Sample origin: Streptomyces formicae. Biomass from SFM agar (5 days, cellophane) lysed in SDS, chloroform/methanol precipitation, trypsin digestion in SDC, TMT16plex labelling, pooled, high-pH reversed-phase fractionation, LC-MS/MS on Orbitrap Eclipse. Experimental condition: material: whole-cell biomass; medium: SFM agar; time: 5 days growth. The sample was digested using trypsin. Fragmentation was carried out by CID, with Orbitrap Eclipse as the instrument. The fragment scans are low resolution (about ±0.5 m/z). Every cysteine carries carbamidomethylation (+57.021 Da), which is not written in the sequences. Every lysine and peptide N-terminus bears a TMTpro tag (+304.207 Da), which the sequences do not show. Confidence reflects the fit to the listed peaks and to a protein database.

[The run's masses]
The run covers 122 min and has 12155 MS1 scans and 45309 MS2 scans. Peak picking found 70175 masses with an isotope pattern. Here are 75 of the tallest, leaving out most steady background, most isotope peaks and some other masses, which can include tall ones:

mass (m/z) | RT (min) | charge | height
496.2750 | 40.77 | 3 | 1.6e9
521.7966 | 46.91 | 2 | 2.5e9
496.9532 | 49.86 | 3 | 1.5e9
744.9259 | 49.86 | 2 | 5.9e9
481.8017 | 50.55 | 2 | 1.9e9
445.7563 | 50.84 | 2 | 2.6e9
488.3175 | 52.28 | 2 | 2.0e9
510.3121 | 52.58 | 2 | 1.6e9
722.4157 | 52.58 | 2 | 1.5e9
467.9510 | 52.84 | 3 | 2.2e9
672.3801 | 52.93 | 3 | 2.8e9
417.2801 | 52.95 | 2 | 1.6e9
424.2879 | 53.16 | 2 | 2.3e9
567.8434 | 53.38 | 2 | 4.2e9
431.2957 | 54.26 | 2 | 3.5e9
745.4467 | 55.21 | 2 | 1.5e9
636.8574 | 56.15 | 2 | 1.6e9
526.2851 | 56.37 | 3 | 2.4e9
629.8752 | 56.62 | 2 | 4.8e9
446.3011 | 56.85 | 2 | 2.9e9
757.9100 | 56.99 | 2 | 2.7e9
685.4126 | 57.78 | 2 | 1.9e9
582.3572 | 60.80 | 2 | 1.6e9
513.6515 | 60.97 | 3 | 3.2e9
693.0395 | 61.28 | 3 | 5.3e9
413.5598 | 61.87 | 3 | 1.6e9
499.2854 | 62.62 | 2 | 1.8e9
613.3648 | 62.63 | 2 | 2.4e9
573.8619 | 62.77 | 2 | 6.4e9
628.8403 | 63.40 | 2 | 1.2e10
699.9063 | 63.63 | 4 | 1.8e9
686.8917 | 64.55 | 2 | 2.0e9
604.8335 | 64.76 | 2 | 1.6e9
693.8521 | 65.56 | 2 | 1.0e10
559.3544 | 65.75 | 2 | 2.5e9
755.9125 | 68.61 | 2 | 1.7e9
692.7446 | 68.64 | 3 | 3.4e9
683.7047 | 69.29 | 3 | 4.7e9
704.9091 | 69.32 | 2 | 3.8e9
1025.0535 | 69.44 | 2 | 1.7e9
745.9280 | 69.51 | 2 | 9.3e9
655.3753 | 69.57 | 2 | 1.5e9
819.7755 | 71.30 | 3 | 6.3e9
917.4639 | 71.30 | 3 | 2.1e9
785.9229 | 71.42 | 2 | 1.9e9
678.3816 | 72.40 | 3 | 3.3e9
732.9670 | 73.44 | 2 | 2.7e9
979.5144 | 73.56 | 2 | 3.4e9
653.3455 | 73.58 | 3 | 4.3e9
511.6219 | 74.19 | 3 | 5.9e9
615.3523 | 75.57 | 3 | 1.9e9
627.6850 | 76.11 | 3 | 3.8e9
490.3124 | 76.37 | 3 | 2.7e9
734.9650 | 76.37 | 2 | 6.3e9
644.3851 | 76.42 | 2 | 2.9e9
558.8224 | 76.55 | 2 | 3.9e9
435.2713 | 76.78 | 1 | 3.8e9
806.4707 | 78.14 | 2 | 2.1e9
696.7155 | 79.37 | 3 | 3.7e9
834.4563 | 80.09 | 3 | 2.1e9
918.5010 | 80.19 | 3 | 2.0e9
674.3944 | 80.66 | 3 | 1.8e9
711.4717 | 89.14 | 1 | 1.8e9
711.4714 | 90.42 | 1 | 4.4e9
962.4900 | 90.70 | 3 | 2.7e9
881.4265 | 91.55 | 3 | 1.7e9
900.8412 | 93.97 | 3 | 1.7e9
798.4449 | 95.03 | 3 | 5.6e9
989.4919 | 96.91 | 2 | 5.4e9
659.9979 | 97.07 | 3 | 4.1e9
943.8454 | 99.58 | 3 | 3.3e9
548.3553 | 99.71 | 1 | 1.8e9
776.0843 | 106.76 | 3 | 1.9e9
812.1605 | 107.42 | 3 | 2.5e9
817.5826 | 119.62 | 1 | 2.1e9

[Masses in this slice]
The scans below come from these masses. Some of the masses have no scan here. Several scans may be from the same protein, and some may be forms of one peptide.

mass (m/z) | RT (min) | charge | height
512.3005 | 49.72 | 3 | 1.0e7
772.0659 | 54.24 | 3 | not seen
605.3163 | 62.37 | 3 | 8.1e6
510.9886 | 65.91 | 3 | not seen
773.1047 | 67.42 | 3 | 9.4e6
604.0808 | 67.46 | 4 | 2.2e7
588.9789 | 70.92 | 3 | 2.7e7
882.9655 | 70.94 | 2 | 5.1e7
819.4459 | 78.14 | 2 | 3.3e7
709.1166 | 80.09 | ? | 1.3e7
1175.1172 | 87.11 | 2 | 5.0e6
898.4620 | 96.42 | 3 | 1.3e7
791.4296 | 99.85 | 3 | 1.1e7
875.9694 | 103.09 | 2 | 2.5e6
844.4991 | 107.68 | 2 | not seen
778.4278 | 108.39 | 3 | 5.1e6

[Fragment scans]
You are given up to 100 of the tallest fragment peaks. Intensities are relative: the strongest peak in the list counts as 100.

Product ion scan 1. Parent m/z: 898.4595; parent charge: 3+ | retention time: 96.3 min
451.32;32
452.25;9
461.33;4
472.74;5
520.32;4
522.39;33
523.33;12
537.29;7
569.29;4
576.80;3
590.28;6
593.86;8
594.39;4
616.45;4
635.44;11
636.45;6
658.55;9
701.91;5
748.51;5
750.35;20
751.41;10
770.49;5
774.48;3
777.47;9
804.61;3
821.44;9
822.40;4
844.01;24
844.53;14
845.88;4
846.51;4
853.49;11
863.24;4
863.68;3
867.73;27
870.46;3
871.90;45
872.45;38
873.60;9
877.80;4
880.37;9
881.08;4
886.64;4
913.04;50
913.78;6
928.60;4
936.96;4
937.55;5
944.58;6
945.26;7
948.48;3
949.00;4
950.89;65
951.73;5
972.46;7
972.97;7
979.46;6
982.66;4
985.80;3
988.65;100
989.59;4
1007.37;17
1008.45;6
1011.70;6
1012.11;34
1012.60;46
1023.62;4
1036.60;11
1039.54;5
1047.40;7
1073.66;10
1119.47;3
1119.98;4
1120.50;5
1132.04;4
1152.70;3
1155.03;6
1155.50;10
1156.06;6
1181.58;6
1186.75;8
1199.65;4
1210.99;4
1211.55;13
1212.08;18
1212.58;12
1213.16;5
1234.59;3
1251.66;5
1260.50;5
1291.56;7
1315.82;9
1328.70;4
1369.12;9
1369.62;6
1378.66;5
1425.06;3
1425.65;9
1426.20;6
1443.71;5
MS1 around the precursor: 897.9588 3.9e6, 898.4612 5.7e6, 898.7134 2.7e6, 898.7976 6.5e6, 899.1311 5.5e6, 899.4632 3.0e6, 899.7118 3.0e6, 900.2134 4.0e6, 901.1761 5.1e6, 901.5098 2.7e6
Peptide matches: {"LVVSAVAELESGNLDAACEQGTR": "90%"}
Source protein: Sporulation associated protein (KY5_3856, A0A291QBM6)
Fragment ions: 461.33: y(4) | 590.28: y(5) | 616.45: b(3) | 658.55: b(10)++ | 750.35: y(6) | 751.41: y(6) iso1 | 774.48: b(5) | 821.44: y(7) | 822.40: y(7) iso1 | 844.01: b(14)++ | 944.58: b(7) | 1007.37: y(9) | 1008.45: y(9) iso1 | 1039.54: y(20)++ | 1073.66: b(8) | 1120.50: y(10) | 1186.75: b(9) | 1234.59: y(11) | 1291.56: y(12) | 1315.82: b(10) | 1378.66: y(13)

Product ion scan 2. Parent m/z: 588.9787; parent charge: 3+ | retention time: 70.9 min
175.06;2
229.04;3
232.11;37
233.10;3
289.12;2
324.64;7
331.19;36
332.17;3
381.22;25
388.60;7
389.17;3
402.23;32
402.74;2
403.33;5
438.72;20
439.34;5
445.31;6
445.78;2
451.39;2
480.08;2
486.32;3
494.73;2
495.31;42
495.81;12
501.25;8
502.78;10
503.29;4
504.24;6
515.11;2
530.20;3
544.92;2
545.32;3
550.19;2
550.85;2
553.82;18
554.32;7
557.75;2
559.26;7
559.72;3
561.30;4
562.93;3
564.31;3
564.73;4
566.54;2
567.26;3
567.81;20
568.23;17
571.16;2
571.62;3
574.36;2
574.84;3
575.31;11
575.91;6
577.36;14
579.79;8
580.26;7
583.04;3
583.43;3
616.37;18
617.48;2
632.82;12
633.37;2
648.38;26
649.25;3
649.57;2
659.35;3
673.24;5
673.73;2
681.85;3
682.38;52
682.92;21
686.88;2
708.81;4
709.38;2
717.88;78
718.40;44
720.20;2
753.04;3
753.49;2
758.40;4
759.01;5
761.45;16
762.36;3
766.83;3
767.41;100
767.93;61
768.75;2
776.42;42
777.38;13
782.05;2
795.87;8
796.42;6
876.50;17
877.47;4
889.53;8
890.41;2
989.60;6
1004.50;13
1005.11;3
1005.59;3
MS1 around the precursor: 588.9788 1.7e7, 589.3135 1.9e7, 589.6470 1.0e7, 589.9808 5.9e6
Peptide matches: {"GGSAAIDLCDVAVGR": "99%"}
Source protein: Inositol-1-monophosphatase (KY5_5989, A0A291QHL1)
Fragment ions: 232.11: y(2) | 331.19: y(3) | 381.22: b(6)++ | 402.23: y(4) | 438.72: b(7)++ | 445.31: y(8)++ | 495.31: b(8)++ | 501.25: y(5) | 502.78: y(9)++ | 575.31: b(9)++ | 577.36: b(4) | 616.37: y(6) | 617.48: y(6) iso1 | 632.82: b(10)++ | 648.38: b(5) | 649.25: b(5) iso1 | 682.38: b(11)++ | 717.88: b(12)++ | 761.45: b(6) | 762.36: b(6) iso1 | 767.41: b(13)++ | 776.42: y(7) | 777.38: y(7) iso1 | 876.50: b(7) | 877.47: b(7) iso1 | 889.53: y(8) | 890.41: y(8) iso1 | 989.60: b(8) | 1004.50: y(9)

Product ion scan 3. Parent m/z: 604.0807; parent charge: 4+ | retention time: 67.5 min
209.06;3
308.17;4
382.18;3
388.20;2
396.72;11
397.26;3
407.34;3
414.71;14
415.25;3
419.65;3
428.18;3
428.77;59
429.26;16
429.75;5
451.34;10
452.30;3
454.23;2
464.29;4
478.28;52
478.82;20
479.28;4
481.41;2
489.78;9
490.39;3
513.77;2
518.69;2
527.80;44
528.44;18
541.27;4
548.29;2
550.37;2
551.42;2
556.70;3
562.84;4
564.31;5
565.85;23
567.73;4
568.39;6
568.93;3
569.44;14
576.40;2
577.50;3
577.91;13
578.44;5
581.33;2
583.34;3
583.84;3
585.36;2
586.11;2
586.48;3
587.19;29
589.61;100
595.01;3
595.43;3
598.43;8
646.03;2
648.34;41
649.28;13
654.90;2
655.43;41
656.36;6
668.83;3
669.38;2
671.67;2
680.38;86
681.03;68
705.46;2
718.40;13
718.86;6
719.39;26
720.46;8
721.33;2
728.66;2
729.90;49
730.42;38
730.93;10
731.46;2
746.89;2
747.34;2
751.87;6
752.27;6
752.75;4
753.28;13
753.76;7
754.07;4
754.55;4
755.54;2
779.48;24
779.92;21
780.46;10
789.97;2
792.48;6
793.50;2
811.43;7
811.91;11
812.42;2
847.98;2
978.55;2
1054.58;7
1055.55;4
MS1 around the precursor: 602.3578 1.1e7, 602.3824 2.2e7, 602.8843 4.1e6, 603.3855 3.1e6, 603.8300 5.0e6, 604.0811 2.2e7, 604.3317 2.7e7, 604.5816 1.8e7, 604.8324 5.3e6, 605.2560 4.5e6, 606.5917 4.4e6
Peptide matches: {"NGGDAHVVPQGVWHGFK": "99%"}
Source protein: Alpha-N-acetylglucosaminidase (KY5_2214, A0A291Q6K1)
Fragment ions: 396.72: y(4)++ | 428.77: b(6)++ | 451.34: y(1) | 452.30: y(1) iso1 | 478.28: b(7)++ | 489.78: y(5)++ | 527.80: b(8)++ | 565.85: y(12)+++ | 587.19: b(14)+++ | 589.61: y(13)+++ | 598.43: y(2) | 648.34: b(4) | 649.28: b(4) iso1 | 655.43: y(3) | 656.36: y(3) iso1 | 680.38: y(9)++ | 718.40: b(12)++ | 719.39: b(5) | 720.46: b(5) iso1 | 729.90: y(10)++ | 779.48: y(11)++ | 792.48: y(4) | 793.50: y(4) iso1 | 811.91: b(13)++ | 1054.58: b(8) | 1055.55: b(8) iso1

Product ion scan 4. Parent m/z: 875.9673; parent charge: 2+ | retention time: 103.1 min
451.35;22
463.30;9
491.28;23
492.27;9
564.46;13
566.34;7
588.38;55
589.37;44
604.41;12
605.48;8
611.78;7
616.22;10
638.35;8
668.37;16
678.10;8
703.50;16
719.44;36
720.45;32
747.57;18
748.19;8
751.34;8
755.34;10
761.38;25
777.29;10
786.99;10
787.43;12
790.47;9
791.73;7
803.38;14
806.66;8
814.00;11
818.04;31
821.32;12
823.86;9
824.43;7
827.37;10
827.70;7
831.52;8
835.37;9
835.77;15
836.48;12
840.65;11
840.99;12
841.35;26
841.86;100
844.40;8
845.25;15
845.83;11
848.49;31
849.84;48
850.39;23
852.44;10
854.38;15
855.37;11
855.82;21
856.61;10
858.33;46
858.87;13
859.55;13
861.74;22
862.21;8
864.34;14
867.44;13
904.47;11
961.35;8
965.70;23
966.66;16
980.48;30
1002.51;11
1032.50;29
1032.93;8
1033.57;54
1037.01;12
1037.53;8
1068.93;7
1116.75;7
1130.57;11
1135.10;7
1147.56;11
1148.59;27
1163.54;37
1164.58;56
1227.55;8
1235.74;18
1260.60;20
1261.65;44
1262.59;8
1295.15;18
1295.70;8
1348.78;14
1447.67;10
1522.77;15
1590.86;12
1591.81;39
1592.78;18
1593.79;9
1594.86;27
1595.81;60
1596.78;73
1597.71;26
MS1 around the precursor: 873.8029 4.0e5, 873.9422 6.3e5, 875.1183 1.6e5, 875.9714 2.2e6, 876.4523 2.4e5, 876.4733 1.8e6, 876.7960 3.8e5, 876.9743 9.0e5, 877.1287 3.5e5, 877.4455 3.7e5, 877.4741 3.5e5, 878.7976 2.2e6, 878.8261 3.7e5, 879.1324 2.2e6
Peptide matches: {"WLDELSDALATGR": "90%"}
Source protein: Alpha-N-acetylglucosaminidase (KY5_2214, A0A291Q6K1)
Fragment ions: 463.30: a(1) | 491.28: b(1) | 492.27: b(1) iso1 | 588.38: y(6) | 604.41: b(2) | 703.50: y(7) | 719.44: b(3) | 790.47: y(8) | 848.49: b(4) | 1032.50: y(10) | 1130.57: y(11)-NH3 | 1147.56: y(11) | 1163.54: b(7) | 1260.60: y(12)

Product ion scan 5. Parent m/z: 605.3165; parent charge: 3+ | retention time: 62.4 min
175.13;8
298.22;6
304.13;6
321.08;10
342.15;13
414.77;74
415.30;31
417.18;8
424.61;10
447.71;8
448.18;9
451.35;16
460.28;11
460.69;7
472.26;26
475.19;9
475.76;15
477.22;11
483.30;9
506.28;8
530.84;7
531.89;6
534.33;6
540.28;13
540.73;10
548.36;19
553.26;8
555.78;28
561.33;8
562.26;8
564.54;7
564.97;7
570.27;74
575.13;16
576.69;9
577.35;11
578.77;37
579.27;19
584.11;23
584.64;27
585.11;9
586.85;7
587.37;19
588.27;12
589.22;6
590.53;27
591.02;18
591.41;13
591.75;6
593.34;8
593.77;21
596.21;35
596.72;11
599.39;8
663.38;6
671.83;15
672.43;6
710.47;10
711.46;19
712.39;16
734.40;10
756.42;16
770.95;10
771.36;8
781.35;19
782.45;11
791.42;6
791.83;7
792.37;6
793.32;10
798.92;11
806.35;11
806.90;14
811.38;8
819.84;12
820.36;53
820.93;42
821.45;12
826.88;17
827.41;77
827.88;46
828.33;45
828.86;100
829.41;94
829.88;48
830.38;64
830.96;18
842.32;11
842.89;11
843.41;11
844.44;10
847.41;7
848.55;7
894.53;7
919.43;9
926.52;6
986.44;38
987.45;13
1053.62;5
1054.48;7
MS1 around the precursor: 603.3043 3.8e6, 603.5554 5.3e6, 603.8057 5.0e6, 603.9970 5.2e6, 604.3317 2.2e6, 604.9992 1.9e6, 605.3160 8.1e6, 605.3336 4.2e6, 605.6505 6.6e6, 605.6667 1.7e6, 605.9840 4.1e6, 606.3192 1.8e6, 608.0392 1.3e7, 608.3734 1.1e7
Peptide matches: {"GWYCDVTRPTVR": "90%"}
Source protein: DUF402 domain-containing protein (KY5_1605, A0A291Q562)
Fragment ions: 175.13: y(1) | 414.77: y(7)++ | 472.26: y(4) | 534.33: b(6)-H2O++ | 548.36: b(2) | 593.77: b(7)++ | 599.39: parent-H2O+++ | 671.83: b(8)++ | 770.95: b(10)++ | 820.36: b(11)++ | 926.52: y(8)-NH3 | 986.44: b(5) | 987.45: b(5) iso1

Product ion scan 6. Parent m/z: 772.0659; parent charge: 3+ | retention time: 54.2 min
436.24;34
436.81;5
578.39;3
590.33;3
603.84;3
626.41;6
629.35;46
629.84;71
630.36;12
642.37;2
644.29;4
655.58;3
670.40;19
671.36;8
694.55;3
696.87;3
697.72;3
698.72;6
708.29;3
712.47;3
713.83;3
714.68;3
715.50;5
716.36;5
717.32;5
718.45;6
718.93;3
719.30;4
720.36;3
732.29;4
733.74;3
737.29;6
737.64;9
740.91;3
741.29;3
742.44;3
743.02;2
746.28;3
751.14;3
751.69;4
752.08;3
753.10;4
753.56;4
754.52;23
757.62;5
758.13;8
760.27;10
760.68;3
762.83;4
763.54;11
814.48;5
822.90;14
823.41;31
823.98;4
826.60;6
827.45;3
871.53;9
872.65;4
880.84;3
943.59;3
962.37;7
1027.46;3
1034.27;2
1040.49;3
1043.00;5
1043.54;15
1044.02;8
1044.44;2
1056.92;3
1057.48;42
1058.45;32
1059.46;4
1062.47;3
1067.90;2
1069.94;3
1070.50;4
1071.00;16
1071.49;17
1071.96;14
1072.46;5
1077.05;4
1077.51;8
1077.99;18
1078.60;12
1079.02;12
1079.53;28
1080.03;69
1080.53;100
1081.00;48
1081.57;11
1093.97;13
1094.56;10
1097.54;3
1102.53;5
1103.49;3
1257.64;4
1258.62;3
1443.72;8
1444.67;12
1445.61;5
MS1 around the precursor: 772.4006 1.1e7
Peptide matches: {"SYDTNGDGTLDTYKR": "99%"}
Source protein: Alpha-N-acetylglucosaminidase (KY5_2214, A0A291Q6K1)
Fragment ions: 436.24: y(4)++ | 629.84: y(8)++ | 642.37: a(3) | 670.40: b(3) | 671.36: b(3) iso1 | 715.50: y(10)++ | 763.54: y(11)-H2O++ | 823.41: y(12)++ | 871.53: y(4) | 872.65: y(4) iso1 | 1057.48: b(7) | 1058.45: b(7) iso1 | 1071.00: b(14)++ | 1257.64: y(8) | 1258.62: y(8) iso1 | 1443.72: b(11)

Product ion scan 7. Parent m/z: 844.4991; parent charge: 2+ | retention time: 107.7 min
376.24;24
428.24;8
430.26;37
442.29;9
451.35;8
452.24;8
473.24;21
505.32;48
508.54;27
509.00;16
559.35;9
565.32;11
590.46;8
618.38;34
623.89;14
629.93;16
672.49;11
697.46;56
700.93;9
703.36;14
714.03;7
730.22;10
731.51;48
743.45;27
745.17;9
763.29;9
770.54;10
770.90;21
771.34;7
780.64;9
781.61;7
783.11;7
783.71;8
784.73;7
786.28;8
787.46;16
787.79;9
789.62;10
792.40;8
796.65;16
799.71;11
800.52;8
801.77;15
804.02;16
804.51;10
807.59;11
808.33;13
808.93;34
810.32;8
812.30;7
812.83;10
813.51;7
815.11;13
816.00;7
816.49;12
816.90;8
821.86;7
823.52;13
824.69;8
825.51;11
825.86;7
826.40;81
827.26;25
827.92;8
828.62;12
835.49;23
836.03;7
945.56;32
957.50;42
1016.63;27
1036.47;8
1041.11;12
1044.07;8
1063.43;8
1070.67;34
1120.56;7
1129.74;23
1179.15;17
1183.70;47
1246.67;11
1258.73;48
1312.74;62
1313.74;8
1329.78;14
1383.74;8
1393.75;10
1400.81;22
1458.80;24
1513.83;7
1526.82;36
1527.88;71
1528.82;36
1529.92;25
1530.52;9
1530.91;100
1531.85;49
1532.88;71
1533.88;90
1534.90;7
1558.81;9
Peptide matches: {"AELLDVALEAALR": "99%"}
Source protein: Inositol-1-monophosphatase (KY5_5989, A0A291QHL1)
Fragment ions: 376.24: b(1) | 430.26: y(4) | 505.32: b(2) | 559.35: y(5) | 590.46: a(3) | 618.38: b(3) | 672.49: y(6) | 731.51: b(4) | 743.45: y(7) | 825.51: y(8)-NH3 | 835.49: parent-H2O++ | 945.56: b(6) | 957.50: y(9) | 1016.63: b(7) | 1070.67: y(10) | 1129.74: b(8) | 1183.70: y(11) | 1258.73: b(9) | 1312.74: y(12) | 1313.74: y(12) iso1 | 1329.78: b(10) | 1400.81: b(11) | 1513.83: b(12)

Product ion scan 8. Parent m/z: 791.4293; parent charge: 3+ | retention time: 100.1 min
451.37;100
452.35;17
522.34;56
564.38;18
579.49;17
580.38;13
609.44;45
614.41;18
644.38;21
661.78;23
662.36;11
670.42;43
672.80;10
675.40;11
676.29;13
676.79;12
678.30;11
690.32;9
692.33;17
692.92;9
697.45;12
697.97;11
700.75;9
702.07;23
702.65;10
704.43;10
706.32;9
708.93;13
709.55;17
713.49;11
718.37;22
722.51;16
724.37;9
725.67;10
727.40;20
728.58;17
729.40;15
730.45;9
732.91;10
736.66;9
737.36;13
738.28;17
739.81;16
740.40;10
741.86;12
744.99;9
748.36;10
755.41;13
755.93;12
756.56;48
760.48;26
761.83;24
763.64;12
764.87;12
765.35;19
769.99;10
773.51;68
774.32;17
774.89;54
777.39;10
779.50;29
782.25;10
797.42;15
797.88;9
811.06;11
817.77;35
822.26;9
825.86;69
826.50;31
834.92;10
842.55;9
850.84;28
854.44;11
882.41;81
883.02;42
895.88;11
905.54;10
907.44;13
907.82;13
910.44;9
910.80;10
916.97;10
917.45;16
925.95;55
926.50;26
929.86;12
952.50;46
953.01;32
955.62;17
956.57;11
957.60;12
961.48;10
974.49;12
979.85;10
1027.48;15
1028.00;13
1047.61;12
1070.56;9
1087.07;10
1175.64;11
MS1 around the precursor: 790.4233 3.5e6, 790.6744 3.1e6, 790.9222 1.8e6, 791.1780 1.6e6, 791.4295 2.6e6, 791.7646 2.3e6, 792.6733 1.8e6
Peptide matches: {"EGWDIAAQFAEAGLSAK": "99%"}
Source protein: Putative sugar binding secreted protein (KY5_2940, A0A291Q8S2)
Fragment ions: 451.37: y(1) | 452.35: y(1) iso1 | 522.34: y(2) | 609.44: y(3) | 697.45: b(10)++ | 722.51: y(4) | 779.50: y(5) | 797.42: b(12)++ | 825.86: b(13)++ | 882.41: b(14)++ | 905.54: b(5) | 925.95: b(15)++ | 952.50: b(16)-H2O++ | 1047.61: b(7) | 1175.64: b(8)

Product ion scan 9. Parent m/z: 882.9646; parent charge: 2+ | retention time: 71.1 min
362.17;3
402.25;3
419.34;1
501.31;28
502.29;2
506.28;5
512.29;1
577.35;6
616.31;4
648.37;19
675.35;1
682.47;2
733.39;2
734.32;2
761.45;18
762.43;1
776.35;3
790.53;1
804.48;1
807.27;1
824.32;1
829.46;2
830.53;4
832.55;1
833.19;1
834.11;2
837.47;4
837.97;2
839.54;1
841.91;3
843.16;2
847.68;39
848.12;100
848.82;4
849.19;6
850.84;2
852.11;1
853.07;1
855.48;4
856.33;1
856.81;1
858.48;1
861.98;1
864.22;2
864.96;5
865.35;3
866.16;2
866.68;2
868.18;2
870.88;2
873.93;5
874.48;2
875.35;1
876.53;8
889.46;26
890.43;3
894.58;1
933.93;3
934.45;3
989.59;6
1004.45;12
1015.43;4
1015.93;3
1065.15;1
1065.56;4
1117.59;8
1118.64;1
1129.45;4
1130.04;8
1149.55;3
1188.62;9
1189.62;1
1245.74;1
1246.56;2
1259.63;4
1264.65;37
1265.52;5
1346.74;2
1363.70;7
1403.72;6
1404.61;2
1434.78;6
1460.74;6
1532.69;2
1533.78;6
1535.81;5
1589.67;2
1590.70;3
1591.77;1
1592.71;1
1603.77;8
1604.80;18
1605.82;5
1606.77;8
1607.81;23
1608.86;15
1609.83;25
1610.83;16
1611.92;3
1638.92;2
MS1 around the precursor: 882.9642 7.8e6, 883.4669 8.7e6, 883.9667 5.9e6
Same neutral mass as scan 2, at another charge and at about the same time. The peaks in common include that scan's b(7), b(8), y(4), y(5), y(6), y(7), y(8) and y(9).
Peptide matches: {"GGSAAIDLCDVAVGR": "99%"}
Source protein: Inositol-1-monophosphatase (KY5_5989, A0A291QHL1)
Fragment ions: 362.17: b(1) | 402.25: y(4) | 501.31: y(5) | 502.29: y(5) iso1 | 506.28: b(3) | 577.35: b(4) | 616.31: y(6) | 648.37: b(5) | 761.45: b(6) | 762.43: b(6) iso1 | 776.35: y(7) | 873.93: parent-H2O++ | 876.53: b(7) | 889.46: y(8) | 890.43: y(8) iso1 | 989.59: b(8) | 1004.45: y(9) | 1117.59: y(10) | 1118.64: y(10) iso1 | 1149.55: b(9) | 1188.62: y(11) | 1189.62: y(11) iso1 | 1259.63: y(12) | 1264.65: b(10) | 1265.52: b(10) iso1 | 1346.74: y(13) | 1363.70: b(11) | 1403.72: y(14) | 1404.61: y(14) iso1 | 1434.78: b(12) | 1533.78: b(13) | 1590.70: b(14) | 1591.77: b(14) iso1

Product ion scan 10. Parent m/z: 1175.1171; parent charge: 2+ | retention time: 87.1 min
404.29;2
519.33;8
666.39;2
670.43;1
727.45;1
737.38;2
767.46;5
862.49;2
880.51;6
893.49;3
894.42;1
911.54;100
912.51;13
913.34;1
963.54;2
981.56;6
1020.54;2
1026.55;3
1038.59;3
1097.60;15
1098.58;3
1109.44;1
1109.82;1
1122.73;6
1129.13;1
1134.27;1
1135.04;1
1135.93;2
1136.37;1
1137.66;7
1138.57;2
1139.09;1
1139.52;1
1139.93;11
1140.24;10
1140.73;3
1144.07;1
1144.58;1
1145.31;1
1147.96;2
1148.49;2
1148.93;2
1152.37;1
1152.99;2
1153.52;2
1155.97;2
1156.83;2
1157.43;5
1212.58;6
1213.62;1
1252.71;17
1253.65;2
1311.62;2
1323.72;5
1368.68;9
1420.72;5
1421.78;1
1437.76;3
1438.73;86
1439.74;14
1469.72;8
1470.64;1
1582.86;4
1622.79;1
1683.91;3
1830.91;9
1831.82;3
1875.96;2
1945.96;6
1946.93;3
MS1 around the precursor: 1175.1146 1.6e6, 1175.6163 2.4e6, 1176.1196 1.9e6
Peptide matches: {"VDFTLTGVDADPSGPVALDR": "99%"}
Source protein: Alpha-N-acetylglucosaminidase (KY5_2214, A0A291Q6K1)
Fragment ions: 404.29: b(1) | 519.33: b(2) | 666.39: b(3) | 670.43: y(6) | 727.45: y(7) | 767.46: b(4) | 862.49: b(5)-H2O | 880.51: b(5) | 893.49: y(9)-H2O | 911.54: y(9) | 912.51: y(9) iso1 | 963.54: b(6)-H2O | 981.56: b(6) | 1020.54: b(7)-H2O | 1026.55: y(10) | 1038.59: b(7) | 1097.60: y(11) | 1098.58: y(11) iso1 | 1137.66: b(8) | 1138.57: b(8) iso1 | 1212.58: y(12) | 1213.62: y(12) iso1 | 1252.71: b(9) | 1253.65: b(9) iso1 | 1311.62: y(13) | 1323.72: b(10) | 1368.68: y(14) | 1420.72: b(11)-H2O | 1421.78: b(11)-H2O iso1 | 1438.73: b(11) | 1439.74: b(11) iso1 | 1469.72: y(15) | 1470.64: y(15) iso1 | 1582.86: y(16) | 1622.79: b(13) | 1683.91: y(17) | 1830.91: y(18) | 1831.82: y(18) iso1 | 1875.96: b(16) | 1945.96: y(19)

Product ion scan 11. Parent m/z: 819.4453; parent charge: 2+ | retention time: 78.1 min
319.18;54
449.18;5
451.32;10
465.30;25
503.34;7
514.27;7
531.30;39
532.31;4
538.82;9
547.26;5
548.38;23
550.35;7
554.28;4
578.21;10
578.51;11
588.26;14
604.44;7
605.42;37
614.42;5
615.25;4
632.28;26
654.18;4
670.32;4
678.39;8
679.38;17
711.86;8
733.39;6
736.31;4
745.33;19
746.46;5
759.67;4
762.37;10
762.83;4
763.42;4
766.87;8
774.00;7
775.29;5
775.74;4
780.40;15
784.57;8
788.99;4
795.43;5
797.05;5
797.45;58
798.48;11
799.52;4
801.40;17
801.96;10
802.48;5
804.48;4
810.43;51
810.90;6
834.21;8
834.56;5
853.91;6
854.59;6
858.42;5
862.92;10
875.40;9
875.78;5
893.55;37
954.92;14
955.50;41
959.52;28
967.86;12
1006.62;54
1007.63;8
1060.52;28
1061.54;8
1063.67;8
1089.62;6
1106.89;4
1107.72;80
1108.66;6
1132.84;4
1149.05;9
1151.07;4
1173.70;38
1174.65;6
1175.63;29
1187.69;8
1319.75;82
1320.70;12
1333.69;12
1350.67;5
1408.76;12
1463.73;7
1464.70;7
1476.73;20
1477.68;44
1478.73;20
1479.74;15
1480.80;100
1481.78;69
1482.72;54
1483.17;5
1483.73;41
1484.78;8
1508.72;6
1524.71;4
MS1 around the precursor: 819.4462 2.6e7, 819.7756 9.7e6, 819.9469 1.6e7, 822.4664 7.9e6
Peptide matches: {"CLTTLLTPDSGR": "99%"}
Source protein: ABC-type xenobiotic transporter (KY5_5100, A0A291QEY0)
Fragment ions: 319.18: y(3) | 465.30: b(1) | 514.27: y(5)-NH3 | 531.30: y(5) | 532.31: y(5) iso1 | 550.35: a(2) | 578.21: b(2) | 632.28: y(6) | 679.38: b(3) | 745.33: y(7) | 746.46: y(7) iso1 | 762.37: b(4)-H2O | 780.40: b(4) | 810.43: parent-H2O++ | 858.42: y(8) | 875.40: b(5)-H2O | 893.55: b(5) | 959.52: y(9) | 1006.62: b(6) | 1007.63: b(6) iso1 | 1060.52: y(10) | 1061.54: y(10) iso1 | 1089.62: b(7)-H2O | 1107.72: b(7) | 1108.66: b(7) iso1 | 1173.70: y(11) | 1174.65: y(11) iso1 | 1319.75: b(9) | 1320.70: b(9) iso1 | 1463.73: b(11) | 1464.70: b(11) iso1

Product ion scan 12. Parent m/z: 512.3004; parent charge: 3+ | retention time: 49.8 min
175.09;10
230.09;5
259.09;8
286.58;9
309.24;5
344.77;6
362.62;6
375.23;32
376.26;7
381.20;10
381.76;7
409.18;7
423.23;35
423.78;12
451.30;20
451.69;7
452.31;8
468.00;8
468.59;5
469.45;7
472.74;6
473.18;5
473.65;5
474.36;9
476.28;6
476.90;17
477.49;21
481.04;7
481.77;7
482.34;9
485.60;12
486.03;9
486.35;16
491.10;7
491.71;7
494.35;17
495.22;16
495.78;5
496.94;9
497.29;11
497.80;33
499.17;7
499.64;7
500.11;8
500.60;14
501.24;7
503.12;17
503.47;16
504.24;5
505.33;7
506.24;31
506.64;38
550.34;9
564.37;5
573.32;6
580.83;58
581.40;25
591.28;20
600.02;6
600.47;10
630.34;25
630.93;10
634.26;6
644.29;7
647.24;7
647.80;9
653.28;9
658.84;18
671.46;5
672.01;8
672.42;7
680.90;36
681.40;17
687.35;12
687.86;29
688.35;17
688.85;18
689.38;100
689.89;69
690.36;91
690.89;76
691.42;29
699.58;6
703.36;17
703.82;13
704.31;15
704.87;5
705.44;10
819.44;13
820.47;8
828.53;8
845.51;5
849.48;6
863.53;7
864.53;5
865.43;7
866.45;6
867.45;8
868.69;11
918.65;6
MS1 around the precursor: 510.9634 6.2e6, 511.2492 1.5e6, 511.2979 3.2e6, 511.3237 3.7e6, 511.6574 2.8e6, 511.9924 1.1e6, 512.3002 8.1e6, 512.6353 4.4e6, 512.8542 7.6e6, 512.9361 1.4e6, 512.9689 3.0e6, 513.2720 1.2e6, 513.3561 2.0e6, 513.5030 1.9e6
Peptide matches: {"RGVVEVSEVTR": "99%"}
Source protein: Uncharacterized protein (J4032_23525, A0ABY3WTC1)
Fragment ions: 175.09: y(1) | 259.09: y(2)-NH3 | 375.23: y(3) | 376.26: y(3) iso1 | 423.23: b(5)++ | 472.74: b(6)++ | 506.64: parent-H2O+++ | 580.83: b(8)++ | 591.28: y(5) | 630.34: b(9)++ | 680.90: b(10)++ | 819.44: y(7) | 820.47: y(7) iso1 | 845.51: b(5)

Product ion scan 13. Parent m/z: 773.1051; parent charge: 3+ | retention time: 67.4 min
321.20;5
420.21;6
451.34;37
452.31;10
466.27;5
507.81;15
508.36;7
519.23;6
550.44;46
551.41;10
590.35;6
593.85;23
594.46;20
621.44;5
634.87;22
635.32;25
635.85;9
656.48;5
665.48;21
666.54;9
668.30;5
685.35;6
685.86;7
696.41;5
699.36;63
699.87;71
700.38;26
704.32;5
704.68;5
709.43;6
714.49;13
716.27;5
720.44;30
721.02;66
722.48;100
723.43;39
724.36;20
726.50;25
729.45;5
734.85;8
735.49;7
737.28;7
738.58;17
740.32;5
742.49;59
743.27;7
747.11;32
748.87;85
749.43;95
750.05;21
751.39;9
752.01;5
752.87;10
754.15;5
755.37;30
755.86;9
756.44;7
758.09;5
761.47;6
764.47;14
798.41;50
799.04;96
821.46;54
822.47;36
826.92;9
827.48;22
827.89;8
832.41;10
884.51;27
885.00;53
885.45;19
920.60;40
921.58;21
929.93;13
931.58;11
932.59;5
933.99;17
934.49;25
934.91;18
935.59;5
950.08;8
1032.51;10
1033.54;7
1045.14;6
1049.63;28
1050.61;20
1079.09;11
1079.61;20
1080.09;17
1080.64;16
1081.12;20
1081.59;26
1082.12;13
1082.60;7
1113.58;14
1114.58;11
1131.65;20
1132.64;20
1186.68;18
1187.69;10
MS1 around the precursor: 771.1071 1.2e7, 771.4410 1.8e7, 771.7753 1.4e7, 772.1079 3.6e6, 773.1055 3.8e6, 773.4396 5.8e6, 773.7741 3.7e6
Peptide matches: {"DVANQVTVHEVVGDVK": "99%"}
Source protein: Ribose-phosphate pyrophosphokinase (prs, A0A291QA31)
Fragment ions: 420.21: b(1) | 451.34: y(1) | 452.31: y(1) iso1 | 519.23: b(2) | 550.44: y(2) | 551.41: y(2) iso1 | 590.35: b(3) | 593.85: y(8)++ | 665.48: y(3) | 666.54: y(3) iso1 | 699.87: b(10)++ | 704.32: b(4) | 722.48: y(4) | 723.43: y(4) iso1 | 748.87: b(11)++ | 798.41: b(12)++ | 821.46: y(5) | 822.47: y(5) iso1 | 826.92: b(13)++ | 832.41: b(5) | 884.51: b(14)++ | 920.60: y(6) | 921.58: y(6) iso1 | 931.58: b(6) | 932.59: b(6) iso1 | 934.49: b(15)++ | 1032.51: b(7) | 1033.54: b(7) iso1 | 1049.63: y(7) | 1050.61: y(7) iso1 | 1131.65: b(8) | 1186.68: y(8) | 1187.69: y(8) iso1

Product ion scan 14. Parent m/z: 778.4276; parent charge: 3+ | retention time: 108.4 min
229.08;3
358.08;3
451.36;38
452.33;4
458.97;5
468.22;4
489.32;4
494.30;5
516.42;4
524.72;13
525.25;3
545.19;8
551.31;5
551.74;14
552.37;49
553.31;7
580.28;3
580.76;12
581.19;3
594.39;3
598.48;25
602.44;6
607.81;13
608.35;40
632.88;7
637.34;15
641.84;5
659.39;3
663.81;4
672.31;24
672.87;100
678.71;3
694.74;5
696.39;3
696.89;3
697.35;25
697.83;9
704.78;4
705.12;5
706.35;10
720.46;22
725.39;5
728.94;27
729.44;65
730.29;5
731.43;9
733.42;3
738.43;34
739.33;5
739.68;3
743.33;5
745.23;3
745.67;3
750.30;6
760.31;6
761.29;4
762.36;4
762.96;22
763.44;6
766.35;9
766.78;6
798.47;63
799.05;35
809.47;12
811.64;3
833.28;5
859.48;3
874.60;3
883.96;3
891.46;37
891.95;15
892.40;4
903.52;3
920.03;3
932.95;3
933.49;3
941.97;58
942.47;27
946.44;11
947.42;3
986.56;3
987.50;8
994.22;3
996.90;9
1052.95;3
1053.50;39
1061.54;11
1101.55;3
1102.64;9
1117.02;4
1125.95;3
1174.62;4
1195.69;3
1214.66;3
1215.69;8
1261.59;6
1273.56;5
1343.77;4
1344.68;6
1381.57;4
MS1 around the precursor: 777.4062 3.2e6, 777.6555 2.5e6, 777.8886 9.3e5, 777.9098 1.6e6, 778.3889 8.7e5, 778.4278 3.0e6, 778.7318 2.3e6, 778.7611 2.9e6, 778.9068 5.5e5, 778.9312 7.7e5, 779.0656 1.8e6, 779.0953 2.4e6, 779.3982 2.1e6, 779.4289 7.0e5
Peptide matches: {"DPAAFELFSELAWTK": "90%"}
Source protein: Alpha-N-acetylglucosaminidase (KY5_2214, A0A291Q6K1)
Fragment ions: 451.36: y(1) | 452.33: y(1) iso1 | 489.32: a(2) | 524.72: b(7)++ | 552.37: y(2) | 553.31: y(2) iso1 | 598.48: b(8)++ | 659.39: b(4) | 697.35: b(10)-H2O++ | 706.35: b(10)++ | 720.46: y(3)-H2O | 738.43: y(3) | 739.33: y(3) iso1 | 762.96: b(11)++ | 798.47: b(12)++ | 809.47: y(4) | 891.46: b(13)++ | 941.97: b(14)++ | 1195.69: b(8)

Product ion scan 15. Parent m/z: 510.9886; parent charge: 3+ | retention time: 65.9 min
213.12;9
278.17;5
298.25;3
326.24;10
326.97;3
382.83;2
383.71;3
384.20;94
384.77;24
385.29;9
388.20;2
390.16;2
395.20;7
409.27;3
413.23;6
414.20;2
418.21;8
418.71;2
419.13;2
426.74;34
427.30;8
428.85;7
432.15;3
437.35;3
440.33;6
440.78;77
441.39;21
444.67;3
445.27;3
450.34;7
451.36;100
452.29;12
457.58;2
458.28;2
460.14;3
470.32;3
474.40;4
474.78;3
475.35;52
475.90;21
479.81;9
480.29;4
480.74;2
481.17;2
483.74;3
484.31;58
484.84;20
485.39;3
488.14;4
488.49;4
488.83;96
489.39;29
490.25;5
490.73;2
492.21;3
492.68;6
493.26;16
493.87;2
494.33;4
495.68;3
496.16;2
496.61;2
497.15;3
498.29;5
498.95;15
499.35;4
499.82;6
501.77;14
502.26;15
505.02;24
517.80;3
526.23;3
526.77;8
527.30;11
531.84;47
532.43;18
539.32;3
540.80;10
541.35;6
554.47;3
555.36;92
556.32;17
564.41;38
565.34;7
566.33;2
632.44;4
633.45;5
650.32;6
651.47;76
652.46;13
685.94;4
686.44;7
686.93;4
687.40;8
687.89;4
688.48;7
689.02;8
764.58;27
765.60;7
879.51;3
Peptide matches: {"LHPDISIK": "99%"}
Source protein: Putative sugar binding secreted protein (KY5_2940, A0A291Q8S2)
Fragment ions: 326.24: y(3)++ | 382.83: y(4)++ | 384.20: b(4)++ | 451.36: y(1) | 452.29: y(1) iso1 | 475.35: b(6)-H2O++ | 479.81: y(6)-H2O++ | 484.31: b(6)++ | 488.83: y(6)++ | 505.02: parent-H2O+++ | 527.30: a(2) | 531.84: b(7)-H2O++ | 540.80: b(7)++ | 555.36: b(2) | 556.32: b(2) iso1 | 564.41: y(2) | 565.34: y(2) iso1 | 633.45: y(3)-H2O | 651.47: y(3) | 764.58: y(4) | 765.60: y(4) iso1 | 879.51: y(5)

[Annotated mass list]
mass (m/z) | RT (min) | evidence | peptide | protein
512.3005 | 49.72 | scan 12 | RGVVEVSEVTR | Uncharacterized protein (A0ABY3WTC1)
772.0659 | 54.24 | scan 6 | SYDTNGDGTLDTYKR | Alpha-N-acetylglucosaminidase (A0A291Q6K1)
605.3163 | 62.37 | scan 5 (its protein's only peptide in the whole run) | GWYCDVTRPTVR | DUF402 domain-containing protein (A0A291Q562) (rests on one peptide)
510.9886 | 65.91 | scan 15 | LHPDISIK | Putative sugar binding secreted protein (A0A291Q8S2)
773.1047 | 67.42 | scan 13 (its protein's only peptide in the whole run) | DVANQVTVHEVVGDVK | prs (rests on one peptide)
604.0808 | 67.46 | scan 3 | NGGDAHVVPQGVWHGFK | Alpha-N-acetylglucosaminidase (A0A291Q6K1)
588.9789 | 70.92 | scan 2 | GGSAAIDLCDVAVGR | Inositol-1-monophosphatase (A0A291QHL1)
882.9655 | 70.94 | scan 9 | GGSAAIDLCDVAVGR | Inositol-1-monophosphatase (A0A291QHL1)
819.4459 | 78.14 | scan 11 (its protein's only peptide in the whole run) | CLTTLLTPDSGR | ABC-type xenobiotic transporter (A0A291QEY0) (rests on one peptide)
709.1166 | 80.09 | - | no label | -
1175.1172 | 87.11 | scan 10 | VDFTLTGVDADPSGPVALDR | Alpha-N-acetylglucosaminidase (A0A291Q6K1)
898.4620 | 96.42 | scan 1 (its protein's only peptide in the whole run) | LVVSAVAELESGNLDAACEQGTR | Sporulation associated protein (A0A291QBM6) (rests on one peptide)
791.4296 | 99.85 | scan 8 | EGWDIAAQFAEAGLSAK | Putative sugar binding secreted protein (A0A291Q8S2)
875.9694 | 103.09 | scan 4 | WLDELSDALATGR | Alpha-N-acetylglucosaminidase (A0A291Q6K1)
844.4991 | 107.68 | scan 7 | AELLDVALEAALR | Inositol-1-monophosphatase (A0A291QHL1)
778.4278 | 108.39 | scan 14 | DPAAFELFSELAWTK | Alpha-N-acetylglucosaminidase (A0A291Q6K1)

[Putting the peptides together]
- Scans 2, 7 and 9: 2 peptides of Inositol-1-monophosphatase (KY5_5989, A0A291QHL1). These scans cover residues 21-33 and 202-216 of its 280 residues.
- Scans 3, 4, 6, 10 and 14: 5 peptides of Alpha-N-acetylglucosaminidase (KY5_2214, A0A291Q6K1). These scans cover residues 268-284, 449-463, 686-698, 780-799 and 954-968 of its 1043 residues.
- Scans 8 and 15: 2 peptides of Putative sugar binding secreted protein (KY5_2940, A0A291Q8S2). These scans cover residues 74-81 and 251-267 of its 444 residues.